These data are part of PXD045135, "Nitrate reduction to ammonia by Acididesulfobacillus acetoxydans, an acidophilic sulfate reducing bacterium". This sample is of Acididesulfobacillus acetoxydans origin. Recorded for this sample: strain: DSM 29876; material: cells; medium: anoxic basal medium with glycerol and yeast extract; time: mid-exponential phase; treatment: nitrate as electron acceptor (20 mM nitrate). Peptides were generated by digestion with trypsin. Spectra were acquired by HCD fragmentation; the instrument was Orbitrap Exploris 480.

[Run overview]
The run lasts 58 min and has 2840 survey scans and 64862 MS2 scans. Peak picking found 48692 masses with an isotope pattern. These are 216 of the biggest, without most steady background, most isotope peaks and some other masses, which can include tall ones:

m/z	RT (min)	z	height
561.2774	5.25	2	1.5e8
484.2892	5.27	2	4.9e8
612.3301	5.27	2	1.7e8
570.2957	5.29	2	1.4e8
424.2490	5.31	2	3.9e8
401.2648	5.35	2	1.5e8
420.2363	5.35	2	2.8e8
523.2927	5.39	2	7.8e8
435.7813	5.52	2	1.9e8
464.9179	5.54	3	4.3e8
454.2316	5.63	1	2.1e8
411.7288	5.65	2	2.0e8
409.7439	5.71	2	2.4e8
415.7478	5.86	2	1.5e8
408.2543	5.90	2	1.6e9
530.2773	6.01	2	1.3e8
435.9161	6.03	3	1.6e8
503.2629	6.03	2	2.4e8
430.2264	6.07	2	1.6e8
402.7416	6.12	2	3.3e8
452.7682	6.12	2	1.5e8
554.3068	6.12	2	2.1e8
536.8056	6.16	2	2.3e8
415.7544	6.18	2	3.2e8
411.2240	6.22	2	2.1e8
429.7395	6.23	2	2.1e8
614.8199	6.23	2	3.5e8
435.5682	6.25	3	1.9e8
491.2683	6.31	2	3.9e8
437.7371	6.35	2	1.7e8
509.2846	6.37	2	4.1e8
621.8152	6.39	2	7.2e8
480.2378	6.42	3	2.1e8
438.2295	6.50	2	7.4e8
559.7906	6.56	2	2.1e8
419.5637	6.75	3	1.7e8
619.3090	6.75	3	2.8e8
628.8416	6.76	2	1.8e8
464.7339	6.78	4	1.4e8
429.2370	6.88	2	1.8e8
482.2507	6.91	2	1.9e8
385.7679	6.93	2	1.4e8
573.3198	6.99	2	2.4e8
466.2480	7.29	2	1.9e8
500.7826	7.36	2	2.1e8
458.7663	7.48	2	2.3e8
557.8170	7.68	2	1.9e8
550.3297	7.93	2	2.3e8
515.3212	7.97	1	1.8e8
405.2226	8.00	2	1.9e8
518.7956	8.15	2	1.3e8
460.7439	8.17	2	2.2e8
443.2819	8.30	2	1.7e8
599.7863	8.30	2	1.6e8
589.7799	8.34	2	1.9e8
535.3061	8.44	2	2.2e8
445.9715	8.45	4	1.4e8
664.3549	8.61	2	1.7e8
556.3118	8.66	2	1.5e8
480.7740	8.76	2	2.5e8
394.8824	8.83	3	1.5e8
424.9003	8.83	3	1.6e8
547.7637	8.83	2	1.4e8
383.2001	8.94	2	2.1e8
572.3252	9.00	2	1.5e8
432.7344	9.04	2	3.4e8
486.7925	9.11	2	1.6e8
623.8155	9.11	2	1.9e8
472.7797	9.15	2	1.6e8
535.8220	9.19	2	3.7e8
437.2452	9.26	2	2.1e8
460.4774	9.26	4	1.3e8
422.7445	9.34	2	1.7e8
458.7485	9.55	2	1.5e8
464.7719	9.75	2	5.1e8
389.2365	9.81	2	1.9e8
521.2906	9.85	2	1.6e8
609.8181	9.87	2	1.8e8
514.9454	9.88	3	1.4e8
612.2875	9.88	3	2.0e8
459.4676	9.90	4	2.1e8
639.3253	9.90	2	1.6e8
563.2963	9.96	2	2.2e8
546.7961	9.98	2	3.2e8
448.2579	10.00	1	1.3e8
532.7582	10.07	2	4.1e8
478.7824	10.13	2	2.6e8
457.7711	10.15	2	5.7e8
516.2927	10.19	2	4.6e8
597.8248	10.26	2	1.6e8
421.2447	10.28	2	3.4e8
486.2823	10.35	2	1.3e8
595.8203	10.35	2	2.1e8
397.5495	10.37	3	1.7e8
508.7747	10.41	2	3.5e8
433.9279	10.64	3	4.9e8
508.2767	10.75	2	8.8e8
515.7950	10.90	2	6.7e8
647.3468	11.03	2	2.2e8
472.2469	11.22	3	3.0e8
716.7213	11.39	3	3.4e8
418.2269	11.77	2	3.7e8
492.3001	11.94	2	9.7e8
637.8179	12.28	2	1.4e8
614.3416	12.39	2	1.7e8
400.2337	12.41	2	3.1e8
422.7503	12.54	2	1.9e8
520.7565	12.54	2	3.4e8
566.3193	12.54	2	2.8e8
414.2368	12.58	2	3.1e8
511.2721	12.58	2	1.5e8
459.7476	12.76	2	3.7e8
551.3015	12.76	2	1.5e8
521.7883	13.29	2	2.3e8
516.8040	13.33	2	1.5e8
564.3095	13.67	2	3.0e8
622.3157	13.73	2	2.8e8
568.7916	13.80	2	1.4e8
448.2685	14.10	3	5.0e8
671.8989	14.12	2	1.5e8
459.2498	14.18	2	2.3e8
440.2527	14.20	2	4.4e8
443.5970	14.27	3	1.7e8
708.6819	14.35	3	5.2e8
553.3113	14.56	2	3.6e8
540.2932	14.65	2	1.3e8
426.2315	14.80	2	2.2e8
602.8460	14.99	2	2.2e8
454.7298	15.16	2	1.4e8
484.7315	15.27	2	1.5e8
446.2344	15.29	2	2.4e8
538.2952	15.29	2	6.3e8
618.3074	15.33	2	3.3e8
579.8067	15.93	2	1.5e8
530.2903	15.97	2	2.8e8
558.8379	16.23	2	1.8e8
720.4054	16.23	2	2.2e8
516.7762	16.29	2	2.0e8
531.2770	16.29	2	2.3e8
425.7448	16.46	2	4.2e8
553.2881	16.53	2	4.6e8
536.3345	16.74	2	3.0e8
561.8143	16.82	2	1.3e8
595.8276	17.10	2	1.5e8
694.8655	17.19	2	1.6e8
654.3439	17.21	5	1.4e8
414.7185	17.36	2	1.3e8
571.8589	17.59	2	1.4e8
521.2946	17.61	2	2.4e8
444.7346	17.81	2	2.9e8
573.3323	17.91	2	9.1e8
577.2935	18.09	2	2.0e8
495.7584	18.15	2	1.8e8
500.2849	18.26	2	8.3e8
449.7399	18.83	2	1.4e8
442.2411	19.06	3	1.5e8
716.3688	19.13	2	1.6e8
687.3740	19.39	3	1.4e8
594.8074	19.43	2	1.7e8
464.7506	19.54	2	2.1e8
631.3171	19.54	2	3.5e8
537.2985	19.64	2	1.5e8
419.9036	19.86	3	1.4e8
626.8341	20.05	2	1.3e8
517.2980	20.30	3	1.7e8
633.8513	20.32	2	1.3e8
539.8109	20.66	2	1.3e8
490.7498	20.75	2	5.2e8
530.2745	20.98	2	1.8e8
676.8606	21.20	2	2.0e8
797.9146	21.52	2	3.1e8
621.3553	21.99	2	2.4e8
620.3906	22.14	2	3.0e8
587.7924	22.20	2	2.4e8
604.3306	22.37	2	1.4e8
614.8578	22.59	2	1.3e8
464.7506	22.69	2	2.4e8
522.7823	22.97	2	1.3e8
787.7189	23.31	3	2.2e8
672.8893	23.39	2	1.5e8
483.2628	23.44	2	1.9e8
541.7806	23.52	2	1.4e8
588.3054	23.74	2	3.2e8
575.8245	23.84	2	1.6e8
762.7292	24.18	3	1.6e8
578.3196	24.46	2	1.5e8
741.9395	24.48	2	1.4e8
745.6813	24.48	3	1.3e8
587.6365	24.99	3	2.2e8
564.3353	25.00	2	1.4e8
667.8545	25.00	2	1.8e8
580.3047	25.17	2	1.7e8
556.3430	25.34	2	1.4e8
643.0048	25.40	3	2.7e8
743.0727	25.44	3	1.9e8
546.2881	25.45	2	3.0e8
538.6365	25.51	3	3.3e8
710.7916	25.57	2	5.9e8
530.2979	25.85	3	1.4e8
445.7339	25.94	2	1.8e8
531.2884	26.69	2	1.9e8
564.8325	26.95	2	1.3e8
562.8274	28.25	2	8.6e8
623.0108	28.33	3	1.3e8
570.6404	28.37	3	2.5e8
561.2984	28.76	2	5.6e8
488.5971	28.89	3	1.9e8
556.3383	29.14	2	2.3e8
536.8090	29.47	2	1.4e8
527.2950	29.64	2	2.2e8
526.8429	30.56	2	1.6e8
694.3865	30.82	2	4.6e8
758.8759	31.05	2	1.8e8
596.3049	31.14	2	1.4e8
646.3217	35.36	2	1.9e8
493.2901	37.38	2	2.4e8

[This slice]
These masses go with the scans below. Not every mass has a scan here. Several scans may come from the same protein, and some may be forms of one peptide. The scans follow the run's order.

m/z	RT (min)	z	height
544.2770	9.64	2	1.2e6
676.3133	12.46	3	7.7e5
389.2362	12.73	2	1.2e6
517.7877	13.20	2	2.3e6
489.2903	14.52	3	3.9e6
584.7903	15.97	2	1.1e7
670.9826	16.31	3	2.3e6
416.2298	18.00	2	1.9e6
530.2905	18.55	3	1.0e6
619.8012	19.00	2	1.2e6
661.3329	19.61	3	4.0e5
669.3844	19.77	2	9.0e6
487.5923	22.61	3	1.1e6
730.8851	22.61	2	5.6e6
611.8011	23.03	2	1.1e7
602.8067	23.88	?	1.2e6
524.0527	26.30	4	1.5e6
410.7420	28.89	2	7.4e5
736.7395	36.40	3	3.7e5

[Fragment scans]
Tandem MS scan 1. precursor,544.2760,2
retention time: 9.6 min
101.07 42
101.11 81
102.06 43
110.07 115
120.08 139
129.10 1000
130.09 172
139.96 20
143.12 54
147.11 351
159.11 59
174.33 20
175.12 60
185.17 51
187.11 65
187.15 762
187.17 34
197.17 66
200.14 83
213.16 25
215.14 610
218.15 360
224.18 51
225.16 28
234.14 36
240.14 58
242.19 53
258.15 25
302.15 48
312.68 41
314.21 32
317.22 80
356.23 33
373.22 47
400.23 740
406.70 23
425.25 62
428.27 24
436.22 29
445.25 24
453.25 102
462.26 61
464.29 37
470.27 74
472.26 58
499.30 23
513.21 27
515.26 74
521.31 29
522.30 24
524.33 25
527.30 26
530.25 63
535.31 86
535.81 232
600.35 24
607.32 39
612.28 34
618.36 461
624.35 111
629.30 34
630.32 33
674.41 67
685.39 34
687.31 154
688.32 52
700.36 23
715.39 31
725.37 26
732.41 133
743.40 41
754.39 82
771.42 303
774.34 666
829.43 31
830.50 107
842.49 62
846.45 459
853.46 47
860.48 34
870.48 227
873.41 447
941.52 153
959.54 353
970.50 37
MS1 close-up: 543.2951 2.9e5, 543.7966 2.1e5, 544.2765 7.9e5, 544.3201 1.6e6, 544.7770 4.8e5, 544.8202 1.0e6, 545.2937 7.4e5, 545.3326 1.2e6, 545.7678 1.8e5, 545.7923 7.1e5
Leading candidate: TLVSGDDPGAR
Probability correct: 0.99
Also possible: nothing close
From: 3-hydroxyacyl-CoA dehydrogenase, NAD binding domain protein (DEACI_1576, A0A8S0WYR0)
Labelled peaks: 175.12 y1, 187.15 a2, 215.14 b2, 314.21 b3, 400.23 y4, 515.26 y5, 612.28 y6-H2O, 687.31 y7, 688.32 b7, 774.34 y8, 873.41 y9
Likely interfering peptide: KLNNPGFVAK, charge 2, m/z 544.32; its peaks: 147.11 y1, 218.15 y2, 242.19 b2, 317.22 y3, 356.23 b3, 464.29 y4, 470.27 b4, 521.31 y5, 618.36 y6, 624.35 b6, 732.41 y7, 771.42 b7, 846.45 y8, 870.48 b8, 941.52 b9, 959.54 y9

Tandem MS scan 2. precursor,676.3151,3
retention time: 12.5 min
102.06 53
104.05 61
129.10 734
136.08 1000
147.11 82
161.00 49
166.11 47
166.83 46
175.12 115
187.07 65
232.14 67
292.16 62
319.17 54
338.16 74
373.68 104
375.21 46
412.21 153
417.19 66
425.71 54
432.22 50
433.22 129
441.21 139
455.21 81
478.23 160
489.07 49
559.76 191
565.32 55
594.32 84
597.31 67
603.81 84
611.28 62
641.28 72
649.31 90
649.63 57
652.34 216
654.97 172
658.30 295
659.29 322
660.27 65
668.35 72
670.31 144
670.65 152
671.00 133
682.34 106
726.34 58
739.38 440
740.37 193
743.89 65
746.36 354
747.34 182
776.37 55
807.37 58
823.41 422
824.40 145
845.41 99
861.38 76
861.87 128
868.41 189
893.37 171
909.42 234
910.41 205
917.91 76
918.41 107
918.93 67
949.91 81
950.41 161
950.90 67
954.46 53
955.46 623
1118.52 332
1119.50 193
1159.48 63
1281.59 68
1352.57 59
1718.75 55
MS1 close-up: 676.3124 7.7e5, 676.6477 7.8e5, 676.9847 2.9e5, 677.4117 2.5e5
Leading candidate: KLGDGGM[Oxidation]AYYSESGYREK
Probability correct: 0.99
Also possible: nothing close
From: 3-hydroxyacyl-CoA dehydrogenase, NAD binding domain protein (DEACI_1576, A0A8S0WYR0)
Labelled peaks: 102.06 imm. E, 104.05 imm. M, 129.10 y1-H2O, 136.08 imm. Y, 147.11 y1, 338.16 b7++, 373.68 b8++, 425.71 y7-H2O++, 455.21 b9++, 478.23 y8++, 559.76 y9++, 641.28 y10++, 652.34 y5, 670.31 parent-H2O+++, 739.38 y6, 746.36 b8, 868.41 y7, 893.37 y16++, 909.42 b9, 949.91 y17++, 950.41 y17++ isotope, 955.46 y8, 1118.52 y9, 1281.59 y10

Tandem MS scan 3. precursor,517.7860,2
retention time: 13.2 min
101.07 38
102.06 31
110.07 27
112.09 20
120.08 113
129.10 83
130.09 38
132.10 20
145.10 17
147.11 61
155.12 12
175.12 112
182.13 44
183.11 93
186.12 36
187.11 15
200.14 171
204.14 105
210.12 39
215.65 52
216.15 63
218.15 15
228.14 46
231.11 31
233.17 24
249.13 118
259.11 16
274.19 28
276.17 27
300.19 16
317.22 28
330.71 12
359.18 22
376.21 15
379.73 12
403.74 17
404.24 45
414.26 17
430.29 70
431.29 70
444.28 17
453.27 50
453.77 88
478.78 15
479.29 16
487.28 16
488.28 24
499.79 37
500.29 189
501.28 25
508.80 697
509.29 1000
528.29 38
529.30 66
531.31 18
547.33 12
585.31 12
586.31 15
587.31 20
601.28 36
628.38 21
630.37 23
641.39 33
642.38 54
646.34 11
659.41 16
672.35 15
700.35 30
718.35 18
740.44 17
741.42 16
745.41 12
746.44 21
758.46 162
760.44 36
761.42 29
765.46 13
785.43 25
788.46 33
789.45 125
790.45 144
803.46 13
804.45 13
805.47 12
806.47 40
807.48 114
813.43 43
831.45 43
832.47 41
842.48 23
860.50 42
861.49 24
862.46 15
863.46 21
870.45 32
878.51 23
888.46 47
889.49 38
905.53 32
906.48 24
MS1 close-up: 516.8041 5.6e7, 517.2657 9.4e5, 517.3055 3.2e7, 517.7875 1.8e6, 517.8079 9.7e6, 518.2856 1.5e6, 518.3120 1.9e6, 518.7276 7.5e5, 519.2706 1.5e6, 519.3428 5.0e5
Leading candidate: EFGERVLGK
Probability correct: 0.99
Also possible: nothing close
From: 3-hydroxyacyl-CoA dehydrogenase, NAD binding domain protein (DEACI_1576, A0A8S0WYR0)
Labelled peaks: 102.06 a1, 112.09 imm. R-NH3, 120.08 imm. F, 129.10 y1-H2O, 130.09 y1-NH3, 147.11 y1, 186.12 y2-H2O, 187.11 y2-NH3, 204.14 y2, 249.13 a2, 259.11 b2-H2O, 300.19 y3-NH3, 317.22 y3, 379.73 y7++, 453.27 y8++, 601.28 b5-H2O, 700.35 b6-H2O, 718.35 b6, 740.44 y7-H2O, 741.42 y7-NH3, 758.46 y7, 813.43 b7-H2O, 831.45 b7, 870.45 b8-H2O, 888.46 b8, 905.53 y8

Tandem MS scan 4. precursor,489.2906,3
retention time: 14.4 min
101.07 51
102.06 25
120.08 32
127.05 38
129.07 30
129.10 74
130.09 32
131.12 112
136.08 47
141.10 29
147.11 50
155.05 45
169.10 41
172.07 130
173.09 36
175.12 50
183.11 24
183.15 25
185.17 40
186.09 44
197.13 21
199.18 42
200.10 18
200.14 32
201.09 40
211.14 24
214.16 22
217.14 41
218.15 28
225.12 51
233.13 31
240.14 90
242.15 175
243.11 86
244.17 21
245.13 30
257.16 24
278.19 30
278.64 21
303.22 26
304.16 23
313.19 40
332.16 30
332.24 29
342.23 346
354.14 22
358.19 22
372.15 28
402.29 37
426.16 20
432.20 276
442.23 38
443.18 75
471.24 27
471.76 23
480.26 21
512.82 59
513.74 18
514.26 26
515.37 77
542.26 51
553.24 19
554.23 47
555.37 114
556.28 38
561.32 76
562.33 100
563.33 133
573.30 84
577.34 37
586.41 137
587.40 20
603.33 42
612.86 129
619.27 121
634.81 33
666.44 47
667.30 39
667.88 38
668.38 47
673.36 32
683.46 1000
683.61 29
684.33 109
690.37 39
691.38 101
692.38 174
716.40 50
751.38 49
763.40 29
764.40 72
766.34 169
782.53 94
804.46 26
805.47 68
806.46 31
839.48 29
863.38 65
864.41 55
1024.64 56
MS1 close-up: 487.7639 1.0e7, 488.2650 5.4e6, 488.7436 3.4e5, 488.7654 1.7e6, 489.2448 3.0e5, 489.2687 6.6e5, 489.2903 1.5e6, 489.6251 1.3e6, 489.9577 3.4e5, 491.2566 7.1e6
Leading candidate: IQAEGGQVPALVRK
Probability correct: 0.99
Also possible: nothing close
From: 3-hydroxyacyl-CoA dehydrogenase, NAD binding domain protein (DEACI_1576, A0A8S0WYR0)
Labelled peaks: 101.07 imm. Q, 102.06 imm. E, 129.10 y1-H2O, 130.09 y1-NH3, 141.10 PA-CO internal, 147.11 y1, 169.10 PA internal, 173.09 AE-CO internal, 186.09 GQ internal, 197.13 VP internal, 200.10 QA internal, 201.09 AE internal, 225.12 b2-NH3, 242.15 b2, 243.11 GGQ internal, 303.22 y2, 313.19 b3, 342.23 y6++, 372.15 EGGQ internal, 402.29 y3, 442.23 b4, 512.82 y10++, 515.37 y4, 556.28 b6, 577.34 y11++, 586.41 y5, 612.86 y12++, 666.44 y6-NH3, 667.30 b7-NH3, 667.88 y13-H2O++, 668.38 y13-NH3++, 683.46 y6, 684.33 b7, 782.53 y7, 1024.64 y10

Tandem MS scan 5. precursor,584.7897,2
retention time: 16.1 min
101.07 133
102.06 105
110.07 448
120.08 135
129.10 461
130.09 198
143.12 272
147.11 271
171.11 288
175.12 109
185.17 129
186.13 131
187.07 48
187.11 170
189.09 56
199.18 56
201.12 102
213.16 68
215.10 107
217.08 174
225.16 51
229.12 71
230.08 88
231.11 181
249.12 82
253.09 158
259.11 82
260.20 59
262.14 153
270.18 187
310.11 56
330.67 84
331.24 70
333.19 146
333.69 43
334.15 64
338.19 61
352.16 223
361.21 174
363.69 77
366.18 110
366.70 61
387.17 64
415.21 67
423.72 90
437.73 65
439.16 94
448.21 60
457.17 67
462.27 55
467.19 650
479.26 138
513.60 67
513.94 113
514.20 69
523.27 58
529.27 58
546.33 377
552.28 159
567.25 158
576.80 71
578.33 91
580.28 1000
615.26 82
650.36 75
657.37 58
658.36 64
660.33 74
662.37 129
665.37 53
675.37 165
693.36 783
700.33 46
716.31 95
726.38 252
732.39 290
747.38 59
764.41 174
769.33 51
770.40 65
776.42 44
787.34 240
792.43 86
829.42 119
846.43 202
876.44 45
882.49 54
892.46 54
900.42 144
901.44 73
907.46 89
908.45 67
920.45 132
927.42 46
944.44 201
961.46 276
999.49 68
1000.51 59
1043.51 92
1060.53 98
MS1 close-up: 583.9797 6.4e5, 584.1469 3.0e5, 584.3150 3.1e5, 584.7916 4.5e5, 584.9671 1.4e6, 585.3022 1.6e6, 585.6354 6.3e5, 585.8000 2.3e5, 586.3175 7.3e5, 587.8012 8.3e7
Leading candidate: EFQNSTMALK
Probability correct: 0.90
Also possible: nothing close
From: 3-hydroxyacyl-CoA dehydrogenase, NAD binding domain protein (DEACI_1576, A0A8S0WYR0)
Labelled peaks: 101.07 imm. Q, 102.06 a1, 120.08 imm. F, 129.10 y1-H2O, 130.09 y1-NH3, 147.11 y1, 249.12 a2, 259.11 b2-H2O, 260.20 y2, 331.24 y3, 387.17 b3-H2O, 437.73 y8-H2O++, 462.27 y4, 650.36 y6, 747.38 y7-NH3, 764.41 y7, 892.46 y8
Likely interfering peptide: DVHDIIVDNGEGKVDK, charge 3, m/z 584.97; its peaks: 215.10 b2, 262.14 y2, 352.16 b3, 361.21 y3, 467.19 b4, 546.33 y5, 580.28 b5, 675.37 y6, 693.36 b6, 732.39 y7, 792.43 b7, 846.43 y8, 907.46 b8, 961.46 y9, 1060.53 y10

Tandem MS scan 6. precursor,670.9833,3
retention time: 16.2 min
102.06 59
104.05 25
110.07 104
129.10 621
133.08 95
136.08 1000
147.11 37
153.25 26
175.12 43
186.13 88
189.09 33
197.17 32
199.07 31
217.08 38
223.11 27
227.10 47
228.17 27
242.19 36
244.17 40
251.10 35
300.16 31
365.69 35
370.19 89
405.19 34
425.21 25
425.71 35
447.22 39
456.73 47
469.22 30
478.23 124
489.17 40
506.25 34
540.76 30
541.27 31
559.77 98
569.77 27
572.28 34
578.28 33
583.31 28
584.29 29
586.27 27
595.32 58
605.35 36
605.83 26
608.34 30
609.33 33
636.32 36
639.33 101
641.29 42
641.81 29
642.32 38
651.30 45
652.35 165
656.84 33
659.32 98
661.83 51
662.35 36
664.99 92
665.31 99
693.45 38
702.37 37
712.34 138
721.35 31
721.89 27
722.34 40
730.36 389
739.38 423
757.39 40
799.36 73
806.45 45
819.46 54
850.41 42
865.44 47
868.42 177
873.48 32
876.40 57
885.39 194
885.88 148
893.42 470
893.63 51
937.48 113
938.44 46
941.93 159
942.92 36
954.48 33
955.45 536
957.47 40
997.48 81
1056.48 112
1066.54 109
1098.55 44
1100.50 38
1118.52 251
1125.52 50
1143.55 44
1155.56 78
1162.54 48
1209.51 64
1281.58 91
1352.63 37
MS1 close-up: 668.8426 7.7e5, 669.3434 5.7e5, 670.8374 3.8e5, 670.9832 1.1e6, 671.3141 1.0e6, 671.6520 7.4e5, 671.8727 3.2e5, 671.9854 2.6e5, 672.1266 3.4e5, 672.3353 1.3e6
Compared with scan 2, the neutral mass is about 16.00 Da lighter. Shared peaks include scan 2's y6, y7, y8, y8++, y9, y9++, y10 and y10++. Moved by the same mass, divided by the ion's charge: scan 2's b8 to 730.36, b8++ to 365.69, b9 to 893.42, b9++ to 447.22, y17++ to 941.93.
Leading candidate: KLGDGGMAYYSESGYREK
Probability correct: 0.99
Also possible: nothing close
From: 3-hydroxyacyl-CoA dehydrogenase, NAD binding domain protein (DEACI_1576, A0A8S0WYR0)
Labelled peaks: 102.06 imm. E, 104.05 imm. M, 129.10 y1-H2O, 136.08 imm. Y, 147.11 y1, 189.09 SE-CO internal, 199.07 SE-H2O internal, 217.08 SE internal, 223.11 YS-CO internal, 242.19 b2, 251.10 YS internal, 365.69 b8++, 370.19 y6++, 425.71 y7-H2O++, 447.22 b9++, 469.22 y8-H2O++, 478.23 y8++, 559.77 y9++, 578.28 y4-NH3, 595.32 y4, 641.29 y10++, 652.35 y5, 659.32 b7, 664.99 parent-H2O+++, 665.31 parent-NH3+++, 712.34 b8-H2O, 721.35 y6-H2O, 722.34 y6-NH3, 730.36 b8, 739.38 y6, 799.36 y14++, 850.41 y7-H2O, 868.42 y7, 876.40 b9-NH3, 885.39 y16++, 893.42 b9, 938.44 y8-NH3, 941.93 y17++, 955.45 y8, 1056.48 b10, 1100.50 y9-H2O, 1118.52 y9, 1125.52 b11-H2O, 1281.58 y10, 1352.63 y11

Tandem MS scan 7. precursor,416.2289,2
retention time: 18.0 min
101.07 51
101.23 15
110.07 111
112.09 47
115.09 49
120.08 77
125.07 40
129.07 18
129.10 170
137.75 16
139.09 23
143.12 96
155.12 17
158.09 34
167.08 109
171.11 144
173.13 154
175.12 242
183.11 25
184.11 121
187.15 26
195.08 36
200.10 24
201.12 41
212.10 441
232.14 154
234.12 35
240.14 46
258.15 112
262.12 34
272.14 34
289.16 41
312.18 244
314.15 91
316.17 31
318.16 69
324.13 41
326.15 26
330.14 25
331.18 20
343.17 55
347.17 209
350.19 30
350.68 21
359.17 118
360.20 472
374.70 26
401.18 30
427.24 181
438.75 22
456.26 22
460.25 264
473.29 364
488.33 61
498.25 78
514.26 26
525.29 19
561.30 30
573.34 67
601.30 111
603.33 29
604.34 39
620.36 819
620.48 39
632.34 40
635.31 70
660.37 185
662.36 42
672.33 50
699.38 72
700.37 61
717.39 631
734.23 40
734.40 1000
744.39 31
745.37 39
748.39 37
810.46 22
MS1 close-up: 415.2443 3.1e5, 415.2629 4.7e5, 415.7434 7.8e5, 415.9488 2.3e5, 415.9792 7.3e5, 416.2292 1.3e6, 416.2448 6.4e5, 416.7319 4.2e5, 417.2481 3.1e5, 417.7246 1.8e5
Leading candidate: PNFIANR
Probability correct: 0.99
Also possible: nothing close
From: 3-hydroxyacyl-CoA dehydrogenase, NAD binding domain protein (DEACI_1576, A0A8S0WYR0)
Labelled peaks: 112.09 imm. R-NH3, 120.08 imm. F, 158.09 y1-NH3, 175.12 y1, 184.11 a2, 195.08 b2-NH3, 212.10 b2, 234.12 NF-CO internal, 262.12 NF internal, 272.14 y2-NH3, 289.16 y2, 331.18 a3, 343.17 y3-NH3, 359.17 b3, 360.20 y3, 456.26 y4-NH3, 473.29 y4, 603.33 y5-NH3, 620.36 y5, 734.40 y6

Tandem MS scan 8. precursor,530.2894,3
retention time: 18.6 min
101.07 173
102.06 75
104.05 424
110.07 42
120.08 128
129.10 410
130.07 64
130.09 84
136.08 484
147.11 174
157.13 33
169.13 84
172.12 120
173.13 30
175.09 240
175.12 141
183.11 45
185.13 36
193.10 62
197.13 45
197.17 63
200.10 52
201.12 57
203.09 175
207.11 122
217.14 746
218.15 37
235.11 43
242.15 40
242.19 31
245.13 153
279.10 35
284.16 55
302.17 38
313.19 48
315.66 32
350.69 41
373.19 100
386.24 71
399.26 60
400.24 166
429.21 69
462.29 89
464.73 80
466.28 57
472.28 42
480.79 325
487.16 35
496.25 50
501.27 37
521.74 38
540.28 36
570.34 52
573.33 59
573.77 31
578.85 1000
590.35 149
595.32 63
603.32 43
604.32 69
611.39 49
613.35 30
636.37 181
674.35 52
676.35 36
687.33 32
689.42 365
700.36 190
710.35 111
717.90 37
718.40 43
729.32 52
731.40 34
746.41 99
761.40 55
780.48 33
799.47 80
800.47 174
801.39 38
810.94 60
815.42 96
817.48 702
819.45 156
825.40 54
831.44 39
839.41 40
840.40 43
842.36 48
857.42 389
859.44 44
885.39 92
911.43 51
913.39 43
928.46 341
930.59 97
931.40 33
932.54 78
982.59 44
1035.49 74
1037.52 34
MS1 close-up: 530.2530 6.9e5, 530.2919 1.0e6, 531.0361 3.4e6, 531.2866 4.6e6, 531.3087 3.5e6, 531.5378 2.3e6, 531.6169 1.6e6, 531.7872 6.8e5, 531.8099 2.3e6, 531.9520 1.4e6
Leading candidate: KLLAQGYDSFYRK
Probability correct: 0.90
Also possible: nothing close
From: 3-hydroxyacyl-CoA dehydrogenase, NAD binding domain protein (DEACI_1576, A0A8S0WYR0)
Labelled peaks: 101.07 imm. Q, 120.08 imm. F, 129.10 y1-H2O, 130.09 y1-NH3, 136.08 imm. Y, 147.11 y1, 169.13 b3-H2O++, 242.19 b2, 350.69 y5++, 466.28 y3, 573.77 y9-NH3++, 611.39 b6, 613.35 y4, 674.35 y11++, 815.42 y6, 1035.49 y8

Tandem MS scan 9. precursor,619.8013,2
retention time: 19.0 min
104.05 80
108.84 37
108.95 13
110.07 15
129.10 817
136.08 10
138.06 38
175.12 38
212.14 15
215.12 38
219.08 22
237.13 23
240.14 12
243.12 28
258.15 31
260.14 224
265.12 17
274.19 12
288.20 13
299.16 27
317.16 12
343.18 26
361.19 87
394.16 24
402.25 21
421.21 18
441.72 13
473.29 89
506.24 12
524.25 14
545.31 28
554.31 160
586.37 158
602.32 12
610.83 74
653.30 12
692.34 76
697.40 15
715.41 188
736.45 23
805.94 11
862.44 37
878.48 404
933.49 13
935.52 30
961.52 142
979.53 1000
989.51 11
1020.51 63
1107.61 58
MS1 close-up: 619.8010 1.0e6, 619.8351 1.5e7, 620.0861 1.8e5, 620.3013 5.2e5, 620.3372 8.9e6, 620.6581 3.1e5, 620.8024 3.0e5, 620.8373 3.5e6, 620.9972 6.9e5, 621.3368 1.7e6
Leading candidate: AM[Oxidation]SAGLPESFGR
Probability correct: 0.90
Also possible: nothing close
From: 3-hydroxyacyl-CoA dehydrogenase, NAD binding domain protein (DEACI_1576, A0A8S0WYR0)
Labelled peaks: 104.05 imm. M, 175.12 y1, 219.08 b2, 692.34 y6, 862.44 y8, 933.49 y9, 1020.51 y10
Likely interfering peptide: MKTYELANLR, charge 2, m/z 619.84; its peaks: 260.14 b2, 288.20 y2, 361.19 b3, 402.25 y3, 473.29 y4, 524.25 b4, 586.37 y5, 653.30 b5, 715.41 y6, 878.48 y7, 979.53 y8, 1107.61 y9

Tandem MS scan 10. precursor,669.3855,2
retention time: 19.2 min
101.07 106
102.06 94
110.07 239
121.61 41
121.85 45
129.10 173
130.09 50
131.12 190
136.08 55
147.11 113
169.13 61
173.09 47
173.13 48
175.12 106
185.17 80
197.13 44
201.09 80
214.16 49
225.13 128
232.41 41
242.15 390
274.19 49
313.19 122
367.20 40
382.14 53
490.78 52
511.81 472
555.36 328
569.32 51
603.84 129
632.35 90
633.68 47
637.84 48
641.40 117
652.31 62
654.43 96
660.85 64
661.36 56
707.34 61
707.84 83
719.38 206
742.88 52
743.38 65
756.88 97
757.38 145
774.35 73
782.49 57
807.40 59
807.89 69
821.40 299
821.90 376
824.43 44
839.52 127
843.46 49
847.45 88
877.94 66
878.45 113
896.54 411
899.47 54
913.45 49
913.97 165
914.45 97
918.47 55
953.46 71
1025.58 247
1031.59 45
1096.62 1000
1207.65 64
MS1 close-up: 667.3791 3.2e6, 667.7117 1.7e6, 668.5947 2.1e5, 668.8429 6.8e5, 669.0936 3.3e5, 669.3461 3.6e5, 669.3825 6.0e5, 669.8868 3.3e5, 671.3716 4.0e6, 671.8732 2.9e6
Relative to scan 4, the neutral mass is about 128.09 Da lighter. The peaks in common include that scan's b2 and b3. Shifted by that mass: that scan's y2 to 175.12 (y1 here), y3 to 274.19 (y2 here), y6 to 555.36 (y5 here), y7 to 654.43 (y6 here), y10 to 896.54 (y9 here).
Leading candidate: IQAEGGQVPALVR
Probability correct: 0.99
Also possible: nothing close
From: 3-hydroxyacyl-CoA dehydrogenase, NAD binding domain protein (DEACI_1576, A0A8S0WYR0)
Labelled peaks: 101.07 imm. Q, 102.06 imm. E, 175.12 y1, 214.16 a2, 225.13 b2-NH3, 242.15 b2, 274.19 y2, 313.19 b3, 555.36 y5, 603.84 y12-H2O++, 654.43 y6, 782.49 y7, 839.52 y8, 896.54 y9, 1025.58 y10, 1096.62 y11, 1207.65 y12-NH3

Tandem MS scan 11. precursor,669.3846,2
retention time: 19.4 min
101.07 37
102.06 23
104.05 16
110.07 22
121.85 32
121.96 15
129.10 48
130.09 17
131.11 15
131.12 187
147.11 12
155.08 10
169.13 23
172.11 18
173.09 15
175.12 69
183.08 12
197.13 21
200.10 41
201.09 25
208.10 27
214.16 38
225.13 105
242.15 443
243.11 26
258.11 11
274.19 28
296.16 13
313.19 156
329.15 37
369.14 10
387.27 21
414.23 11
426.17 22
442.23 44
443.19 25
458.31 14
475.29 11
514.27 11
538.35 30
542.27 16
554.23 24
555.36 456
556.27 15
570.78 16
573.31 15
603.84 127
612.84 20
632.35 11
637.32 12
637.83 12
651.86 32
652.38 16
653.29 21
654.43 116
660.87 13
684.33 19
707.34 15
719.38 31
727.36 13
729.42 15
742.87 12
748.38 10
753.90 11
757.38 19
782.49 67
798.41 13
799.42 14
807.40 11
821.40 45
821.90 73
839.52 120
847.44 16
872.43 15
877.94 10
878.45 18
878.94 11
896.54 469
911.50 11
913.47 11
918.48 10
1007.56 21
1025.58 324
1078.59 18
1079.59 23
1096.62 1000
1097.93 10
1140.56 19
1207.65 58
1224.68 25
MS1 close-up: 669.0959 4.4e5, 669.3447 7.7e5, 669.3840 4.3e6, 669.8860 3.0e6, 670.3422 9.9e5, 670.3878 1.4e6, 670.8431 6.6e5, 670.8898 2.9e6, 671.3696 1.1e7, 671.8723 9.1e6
The same precursor as scan 10 and at about the same time. Shared peaks include scan 10's y2, y5, y6, y7, y8, y9, y10 and y11.
Leading candidate: IQAEGGQVPALVR
Probability correct: 0.99
Also possible: nothing close
From: 3-hydroxyacyl-CoA dehydrogenase, NAD binding domain protein (DEACI_1576, A0A8S0WYR0)
Labelled peaks: 101.07 imm. Q, 102.06 imm. E, 169.13 VP-CO internal, 172.11 QA-CO internal, 173.09 AE-CO internal, 175.12 y1, 183.08 AE-H2O internal, 197.13 VP internal, 200.10 QA internal, 201.09 AE internal, 214.16 a2, 225.13 b2-NH3, 242.15 b2, 243.11 GGQ internal, 258.11 AEG internal, 274.19 y2, 296.16 b3-NH3, 313.19 b3, 329.15 QAE internal, 387.27 y3, 414.23 a4, 442.23 b4, 458.31 y4, 555.36 y5, 556.27 b6, 603.84 y12-H2O++, 612.84 y12++, 654.43 y6, 660.87 parent-NH3++, 684.33 b7, 782.49 y7, 839.52 y8, 896.54 y9, 1007.56 y10-H2O, 1025.58 y10, 1079.59 y11-NH3, 1096.62 y11, 1207.65 y12-NH3, 1224.68 y12

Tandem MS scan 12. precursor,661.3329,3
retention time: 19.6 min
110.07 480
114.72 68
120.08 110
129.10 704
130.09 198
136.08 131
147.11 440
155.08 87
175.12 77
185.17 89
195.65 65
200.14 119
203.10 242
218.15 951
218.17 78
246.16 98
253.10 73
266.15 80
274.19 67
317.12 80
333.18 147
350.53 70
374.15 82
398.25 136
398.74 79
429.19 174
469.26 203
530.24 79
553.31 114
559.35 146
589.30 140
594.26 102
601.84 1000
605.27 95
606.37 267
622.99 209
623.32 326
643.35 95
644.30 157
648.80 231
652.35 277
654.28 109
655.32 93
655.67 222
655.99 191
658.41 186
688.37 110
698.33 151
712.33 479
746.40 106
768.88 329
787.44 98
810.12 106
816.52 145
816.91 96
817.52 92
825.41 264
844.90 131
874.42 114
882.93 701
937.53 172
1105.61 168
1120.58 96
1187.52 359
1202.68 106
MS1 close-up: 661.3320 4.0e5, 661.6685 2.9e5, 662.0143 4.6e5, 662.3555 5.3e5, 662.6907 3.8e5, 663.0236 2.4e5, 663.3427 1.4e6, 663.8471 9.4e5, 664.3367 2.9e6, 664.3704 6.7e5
Leading candidate: DHDRYSLNGEHVILDAK
Probability correct: 0.90
Also possible: nothing close
From: 3-hydroxyacyl-CoA dehydrogenase, NAD binding domain protein (DEACI_1576, A0A8S0WYR0)
Labelled peaks: 110.07 imm. H, 129.10 y1-H2O, 130.09 y1-NH3, 136.08 imm. Y, 147.11 y1, 200.14 y2-H2O, 218.15 y2, 253.10 b2, 333.18 y3, 398.25 y7++, 559.35 y5, 594.26 b10++, 622.99 y16+++, 623.32 y16+++ isotope, 654.28 b11-NH3++, 655.67 parent-NH3+++, 658.41 y6, 712.33 b12++, 768.88 b13++, 816.91 b14-NH3++, 825.41 b14++, 874.42 b15-NH3++, 882.93 b15++, 1187.52 b10

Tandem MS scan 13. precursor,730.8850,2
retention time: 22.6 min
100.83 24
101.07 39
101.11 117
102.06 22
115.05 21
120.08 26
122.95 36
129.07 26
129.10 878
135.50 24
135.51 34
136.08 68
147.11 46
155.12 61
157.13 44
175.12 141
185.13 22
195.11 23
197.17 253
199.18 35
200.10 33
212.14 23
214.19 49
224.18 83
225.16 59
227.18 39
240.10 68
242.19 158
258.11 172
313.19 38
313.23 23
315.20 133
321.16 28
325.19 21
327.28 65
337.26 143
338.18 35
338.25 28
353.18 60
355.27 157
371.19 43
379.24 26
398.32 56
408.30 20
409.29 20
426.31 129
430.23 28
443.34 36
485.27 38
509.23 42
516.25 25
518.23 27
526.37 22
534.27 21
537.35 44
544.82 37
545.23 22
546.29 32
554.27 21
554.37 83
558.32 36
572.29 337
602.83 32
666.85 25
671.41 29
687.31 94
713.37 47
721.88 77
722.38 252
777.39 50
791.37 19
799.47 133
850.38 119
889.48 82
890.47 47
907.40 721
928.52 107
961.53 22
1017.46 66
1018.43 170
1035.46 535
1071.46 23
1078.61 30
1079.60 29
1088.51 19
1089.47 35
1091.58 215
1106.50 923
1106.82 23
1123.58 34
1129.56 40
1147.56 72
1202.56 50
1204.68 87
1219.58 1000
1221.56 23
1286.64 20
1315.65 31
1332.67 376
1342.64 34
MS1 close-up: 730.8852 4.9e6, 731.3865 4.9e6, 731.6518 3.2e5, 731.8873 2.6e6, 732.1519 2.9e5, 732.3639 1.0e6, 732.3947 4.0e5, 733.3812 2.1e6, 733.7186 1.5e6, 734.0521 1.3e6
Relative to scan 8, the neutral mass is about 128.09 Da lighter. Shared peaks include scan 8's b2. Shifted by that mass: that scan's y3 to 338.18 (y2 here), y8 to 907.40 (y7 here).
Leading candidate: KLLAQGYDSFYR
Probability correct: 0.99
Also possible: nothing close
From: 3-hydroxyacyl-CoA dehydrogenase, NAD binding domain protein (DEACI_1576, A0A8S0WYR0)
Labelled peaks: 101.07 imm. Q, 101.11 a1, 120.08 imm. F, 136.08 imm. Y, 157.13 LA-CO internal, 175.12 y1, 185.13 LA internal, 199.18 LL-CO internal, 200.10 AQ internal, 214.19 a2, 224.18 b2-H2O, 225.16 b2-NH3, 227.18 LL internal, 242.19 b2, 313.19 LAQ internal, 321.16 y2-NH3, 327.28 a3, 337.26 b3-H2O, 338.18 y2, 338.25 b3-NH3, 355.27 b3, 398.32 a4, 408.30 b4-H2O, 409.29 b4-NH3, 426.31 b4, 509.23 y8-H2O++, 518.23 y8++, 526.37 a5, 537.35 b5-NH3, 545.23 y9-NH3++, 554.27 y4-H2O, 554.37 b5, 572.29 y4, 687.31 y5, 721.88 parent-H2O++, 850.38 y6, 889.48 b8, 907.40 y7, 1018.43 y8-NH3, 1035.46 y8, 1089.47 y9-NH3, 1106.50 y9, 1123.58 b10, 1202.56 y10-NH3, 1219.58 y10, 1286.64 b11, 1315.65 y11-NH3, 1332.67 y11

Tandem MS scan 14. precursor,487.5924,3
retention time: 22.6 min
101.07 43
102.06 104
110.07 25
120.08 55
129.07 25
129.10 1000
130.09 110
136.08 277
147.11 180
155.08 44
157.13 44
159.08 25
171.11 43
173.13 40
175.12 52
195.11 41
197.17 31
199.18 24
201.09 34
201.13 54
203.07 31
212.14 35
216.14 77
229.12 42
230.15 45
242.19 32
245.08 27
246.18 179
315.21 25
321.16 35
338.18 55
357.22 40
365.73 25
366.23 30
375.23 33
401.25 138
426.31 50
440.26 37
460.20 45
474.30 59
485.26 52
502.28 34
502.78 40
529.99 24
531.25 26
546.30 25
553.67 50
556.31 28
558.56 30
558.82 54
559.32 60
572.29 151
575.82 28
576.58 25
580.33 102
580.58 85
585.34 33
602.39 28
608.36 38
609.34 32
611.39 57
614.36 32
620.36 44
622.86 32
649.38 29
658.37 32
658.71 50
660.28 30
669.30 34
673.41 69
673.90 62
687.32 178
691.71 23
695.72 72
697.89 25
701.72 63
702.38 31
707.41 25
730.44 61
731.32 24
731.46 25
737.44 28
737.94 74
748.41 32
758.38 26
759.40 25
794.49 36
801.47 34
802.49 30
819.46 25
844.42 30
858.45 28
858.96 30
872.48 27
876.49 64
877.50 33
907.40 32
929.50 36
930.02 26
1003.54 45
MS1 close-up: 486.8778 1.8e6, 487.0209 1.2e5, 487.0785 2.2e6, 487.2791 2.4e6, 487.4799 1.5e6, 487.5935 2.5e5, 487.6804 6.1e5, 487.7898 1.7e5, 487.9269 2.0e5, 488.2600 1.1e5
Same neutral mass as scan 13, at another charge and at about the same time. Shared peaks include scan 13's b2, b4, y1, y2, y4, y5 and y7.
Leading candidate: KLLAQGYDSFYR
Probability correct: 0.99
Also possible: nothing close
From: 3-hydroxyacyl-CoA dehydrogenase, NAD binding domain protein (DEACI_1576, A0A8S0WYR0)
Labelled peaks: 101.07 imm. Q, 120.08 imm. F, 136.08 imm. Y, 175.12 y1, 242.19 b2, 321.16 y2-NH3, 338.18 y2, 426.31 b4, 485.26 y3, 572.29 y4, 611.39 b6, 669.30 y5-H2O, 687.32 y5, 907.40 y7

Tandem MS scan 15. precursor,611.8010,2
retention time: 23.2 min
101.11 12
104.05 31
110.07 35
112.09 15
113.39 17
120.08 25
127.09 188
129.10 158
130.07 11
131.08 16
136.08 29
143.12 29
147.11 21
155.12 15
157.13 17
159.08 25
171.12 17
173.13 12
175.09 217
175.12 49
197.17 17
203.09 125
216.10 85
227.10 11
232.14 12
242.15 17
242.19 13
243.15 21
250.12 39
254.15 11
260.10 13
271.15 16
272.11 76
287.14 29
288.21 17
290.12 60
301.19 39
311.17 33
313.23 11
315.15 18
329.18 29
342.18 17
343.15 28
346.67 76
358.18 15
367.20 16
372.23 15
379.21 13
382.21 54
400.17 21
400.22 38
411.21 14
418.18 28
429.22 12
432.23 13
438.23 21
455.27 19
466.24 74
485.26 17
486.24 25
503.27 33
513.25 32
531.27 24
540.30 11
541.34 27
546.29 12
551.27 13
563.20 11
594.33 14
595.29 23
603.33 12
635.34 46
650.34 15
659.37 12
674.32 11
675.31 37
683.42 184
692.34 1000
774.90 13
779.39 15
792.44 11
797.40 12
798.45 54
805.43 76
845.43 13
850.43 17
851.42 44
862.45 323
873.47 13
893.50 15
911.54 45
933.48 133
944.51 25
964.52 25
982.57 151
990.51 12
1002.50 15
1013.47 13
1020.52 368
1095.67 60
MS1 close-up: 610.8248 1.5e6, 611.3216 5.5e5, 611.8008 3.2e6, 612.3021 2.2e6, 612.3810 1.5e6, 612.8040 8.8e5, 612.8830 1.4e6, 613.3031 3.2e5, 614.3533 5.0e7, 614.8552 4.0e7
Against scan 9, the neutral mass is about 16.00 Da lighter. Shared peaks include scan 9's y1, y6, y8, y9 and y10. Moved by the same mass: that scan's b2 to 203.09.
Leading candidate: AMSAGLPESFGR
Probability correct: 0.99
Also possible: nothing close
From: 3-hydroxyacyl-CoA dehydrogenase, NAD binding domain protein (DEACI_1576, A0A8S0WYR0)
Labelled peaks: 104.05 imm. M, 112.09 imm. R-NH3, 120.08 imm. F, 131.08 SA-CO internal, 143.12 GL-CO internal, 159.08 SA internal, 171.12 GL internal, 175.09 a2, 175.12 y1, 203.09 b2, 216.10 SAG internal, 227.10 PE internal, 232.14 y2, 242.15 AGL internal, 272.11 b3-H2O, 290.12 b3, 329.18 SAGL internal, 343.15 b4-H2O, 346.67 y6++, 379.21 y3, 400.17 b5-H2O, 418.18 b5, 466.24 y4, 503.27 a6, 513.25 b6-H2O, 531.27 b6, 595.29 y5, 675.31 y6-NH3, 692.34 y6, 805.43 y7, 845.43 y8-NH3, 862.45 y8, 933.48 y9, 1002.50 y10-H2O, 1020.52 y10
Likely interfering peptide: KLALDPNLIAR, charge 2, m/z 612.38; its peaks: 242.19 b2, 313.23 b3, 541.34 b5, 683.42 y6, 798.45 y7, 911.54 y8, 982.57 y9, 1095.67 y10

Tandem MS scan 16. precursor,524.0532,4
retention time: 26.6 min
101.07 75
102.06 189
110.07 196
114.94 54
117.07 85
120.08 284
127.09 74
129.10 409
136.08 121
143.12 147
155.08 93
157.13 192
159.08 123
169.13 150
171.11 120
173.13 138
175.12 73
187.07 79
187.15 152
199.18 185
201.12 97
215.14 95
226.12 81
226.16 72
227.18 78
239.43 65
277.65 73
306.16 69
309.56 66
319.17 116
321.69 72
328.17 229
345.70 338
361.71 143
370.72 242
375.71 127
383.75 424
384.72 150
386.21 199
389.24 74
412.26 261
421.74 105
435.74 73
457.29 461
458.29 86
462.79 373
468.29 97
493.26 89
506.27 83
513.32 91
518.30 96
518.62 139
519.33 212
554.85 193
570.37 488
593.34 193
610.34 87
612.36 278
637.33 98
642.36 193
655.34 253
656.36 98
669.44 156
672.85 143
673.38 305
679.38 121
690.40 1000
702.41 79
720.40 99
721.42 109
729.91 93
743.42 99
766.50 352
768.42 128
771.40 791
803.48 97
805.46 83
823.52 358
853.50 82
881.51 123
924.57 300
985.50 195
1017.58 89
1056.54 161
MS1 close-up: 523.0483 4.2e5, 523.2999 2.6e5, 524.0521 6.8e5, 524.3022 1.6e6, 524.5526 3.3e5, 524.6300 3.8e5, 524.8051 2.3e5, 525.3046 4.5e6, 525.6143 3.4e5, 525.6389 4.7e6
Leading candidate: SGLRVEEVDALTGPVLGRPK
Probability correct: 0.99
Also possible: nothing close
From: 3-hydroxyacyl-CoA dehydrogenase, NAD binding domain protein (DEACI_1576, A0A8S0WYR0)
Labelled peaks: 102.06 imm. E, 117.07 a2, 127.09 GP-CO internal, 129.10 y1-H2O, 143.12 GL-CO internal, 155.08 GP internal, 159.08 TG internal, 171.11 GL internal, 187.07 DA internal, 187.15 LT-CO internal, 215.14 LT internal, 226.16 y2-H2O, 321.69 b6++, 383.75 y7++, 386.21 b7++, 412.26 y8++, 435.74 b8++, 457.29 y4, 462.79 y9++, 493.26 b9++, 513.32 b5, 519.33 y10++, 554.85 y11++, 570.37 y5, 612.36 y12++, 642.36 b6, 655.34 b13-H2O++, 669.44 y6, 766.50 y7, 771.40 b7, 823.52 y8, 924.57 y9, 985.50 b9, 1056.54 b10

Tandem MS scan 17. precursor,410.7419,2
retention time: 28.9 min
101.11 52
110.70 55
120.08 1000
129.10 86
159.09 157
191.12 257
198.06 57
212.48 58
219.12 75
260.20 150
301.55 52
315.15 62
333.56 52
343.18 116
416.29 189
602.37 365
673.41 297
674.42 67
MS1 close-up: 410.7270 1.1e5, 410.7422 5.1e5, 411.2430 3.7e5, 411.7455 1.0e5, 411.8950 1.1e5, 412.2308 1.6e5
Leading candidate: FAWGVLK
Probability correct: 0.99
Also possible: nothing close
From: 3-hydroxyacyl-CoA dehydrogenase, NAD binding domain protein (DEACI_1576, A0A8S0WYR0)
Labelled peaks: 101.11 imm. K, 120.08 imm. F, 129.10 y1-H2O, 159.09 imm. W, 191.12 a2, 219.12 b2, 260.20 y2, 315.15 AWG internal, 343.18 WGV internal, 416.29 y4, 602.37 y5, 673.41 y6

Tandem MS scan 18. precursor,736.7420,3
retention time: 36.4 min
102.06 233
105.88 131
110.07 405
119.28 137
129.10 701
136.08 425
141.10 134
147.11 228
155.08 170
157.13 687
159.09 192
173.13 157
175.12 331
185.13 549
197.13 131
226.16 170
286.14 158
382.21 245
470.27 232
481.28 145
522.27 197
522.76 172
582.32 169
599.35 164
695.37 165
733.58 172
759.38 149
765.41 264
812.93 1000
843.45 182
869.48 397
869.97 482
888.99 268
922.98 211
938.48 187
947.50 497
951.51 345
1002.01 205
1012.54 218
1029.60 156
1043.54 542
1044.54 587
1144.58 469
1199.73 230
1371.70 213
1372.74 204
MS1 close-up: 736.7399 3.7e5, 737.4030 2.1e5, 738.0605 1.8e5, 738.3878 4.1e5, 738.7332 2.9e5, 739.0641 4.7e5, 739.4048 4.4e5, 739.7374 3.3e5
Leading candidate: ALEGVLPGVQVTPDYFFAKR selected as M+1
Probability correct: 0.90
Also possible: nothing close
From: 3-hydroxyacyl-CoA dehydrogenase, NAD binding domain protein (DEACI_1576, A0A8S0WYR0)
Labelled peaks: 102.06 imm. E, 136.08 imm. Y, 155.08 PG internal, 157.13 a2, 175.12 y1, 185.13 b2, 286.14 EGV internal, 382.21 PGVQ internal, 470.27 b5, 481.28 PGVQV internal, 522.27 y8++, 582.32 PGVQVT internal, 812.93 y14++, 869.48 y15++, 869.97 y15++ isotope, 947.50 y17++, 1043.54 y8, 1044.54 y8 isotope, 1144.58 y9, 1371.70 y11

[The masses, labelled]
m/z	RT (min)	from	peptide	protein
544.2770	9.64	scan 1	TLVSGDDPGAR	3-hydroxyacyl-CoA dehydrogenase, NAD binding domain protein (A0A8S0WYR0)
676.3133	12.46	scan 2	KLGDGGM[Oxidation]AYYSESGYREK	3-hydroxyacyl-CoA dehydrogenase, NAD binding domain protein (A0A8S0WYR0)
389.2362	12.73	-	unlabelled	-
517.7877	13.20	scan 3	EFGERVLGK	3-hydroxyacyl-CoA dehydrogenase, NAD binding domain protein (A0A8S0WYR0)
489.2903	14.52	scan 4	IQAEGGQVPALVRK	3-hydroxyacyl-CoA dehydrogenase, NAD binding domain protein (A0A8S0WYR0)
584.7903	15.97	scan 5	EFQNSTMALK	3-hydroxyacyl-CoA dehydrogenase, NAD binding domain protein (A0A8S0WYR0)
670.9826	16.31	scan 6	KLGDGGMAYYSESGYREK	3-hydroxyacyl-CoA dehydrogenase, NAD binding domain protein (A0A8S0WYR0)
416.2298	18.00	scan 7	PNFIANR	3-hydroxyacyl-CoA dehydrogenase, NAD binding domain protein (A0A8S0WYR0)
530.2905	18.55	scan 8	KLLAQGYDSFYRK	3-hydroxyacyl-CoA dehydrogenase, NAD binding domain protein (A0A8S0WYR0)
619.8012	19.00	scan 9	AM[Oxidation]SAGLPESFGR	3-hydroxyacyl-CoA dehydrogenase, NAD binding domain protein (A0A8S0WYR0)
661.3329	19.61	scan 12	DHDRYSLNGEHVILDAK	3-hydroxyacyl-CoA dehydrogenase, NAD binding domain protein (A0A8S0WYR0)
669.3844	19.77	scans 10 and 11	IQAEGGQVPALVR	3-hydroxyacyl-CoA dehydrogenase, NAD binding domain protein (A0A8S0WYR0)
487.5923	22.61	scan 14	KLLAQGYDSFYR	3-hydroxyacyl-CoA dehydrogenase, NAD binding domain protein (A0A8S0WYR0)
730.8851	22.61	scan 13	KLLAQGYDSFYR	3-hydroxyacyl-CoA dehydrogenase, NAD binding domain protein (A0A8S0WYR0)
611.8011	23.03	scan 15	AMSAGLPESFGR	3-hydroxyacyl-CoA dehydrogenase, NAD binding domain protein (A0A8S0WYR0)
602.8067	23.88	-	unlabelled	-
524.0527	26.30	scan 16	SGLRVEEVDALTGPVLGRPK	3-hydroxyacyl-CoA dehydrogenase, NAD binding domain protein (A0A8S0WYR0)
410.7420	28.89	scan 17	FAWGVLK	3-hydroxyacyl-CoA dehydrogenase, NAD binding domain protein (A0A8S0WYR0)
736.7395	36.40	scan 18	ALEGVLPGVQVTPDYFFAKR selected as M+1	3-hydroxyacyl-CoA dehydrogenase, NAD binding domain protein (A0A8S0WYR0)

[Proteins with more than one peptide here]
- Scans 1, 2, 3, 4, 5, 6, 7, 8, 9, 10, 11, 12, 13, 14, 15, 16, 17 and 18: 14 peptides of 3-hydroxyacyl-CoA dehydrogenase, NAD binding domain protein (DEACI_1576, A0A8S0WYR0). These scans cover residues 141-152, 187-195, 204-210, 226-245, 349-366, 416-458, 562-571, 630-649 and 673-689 of its 795 residues.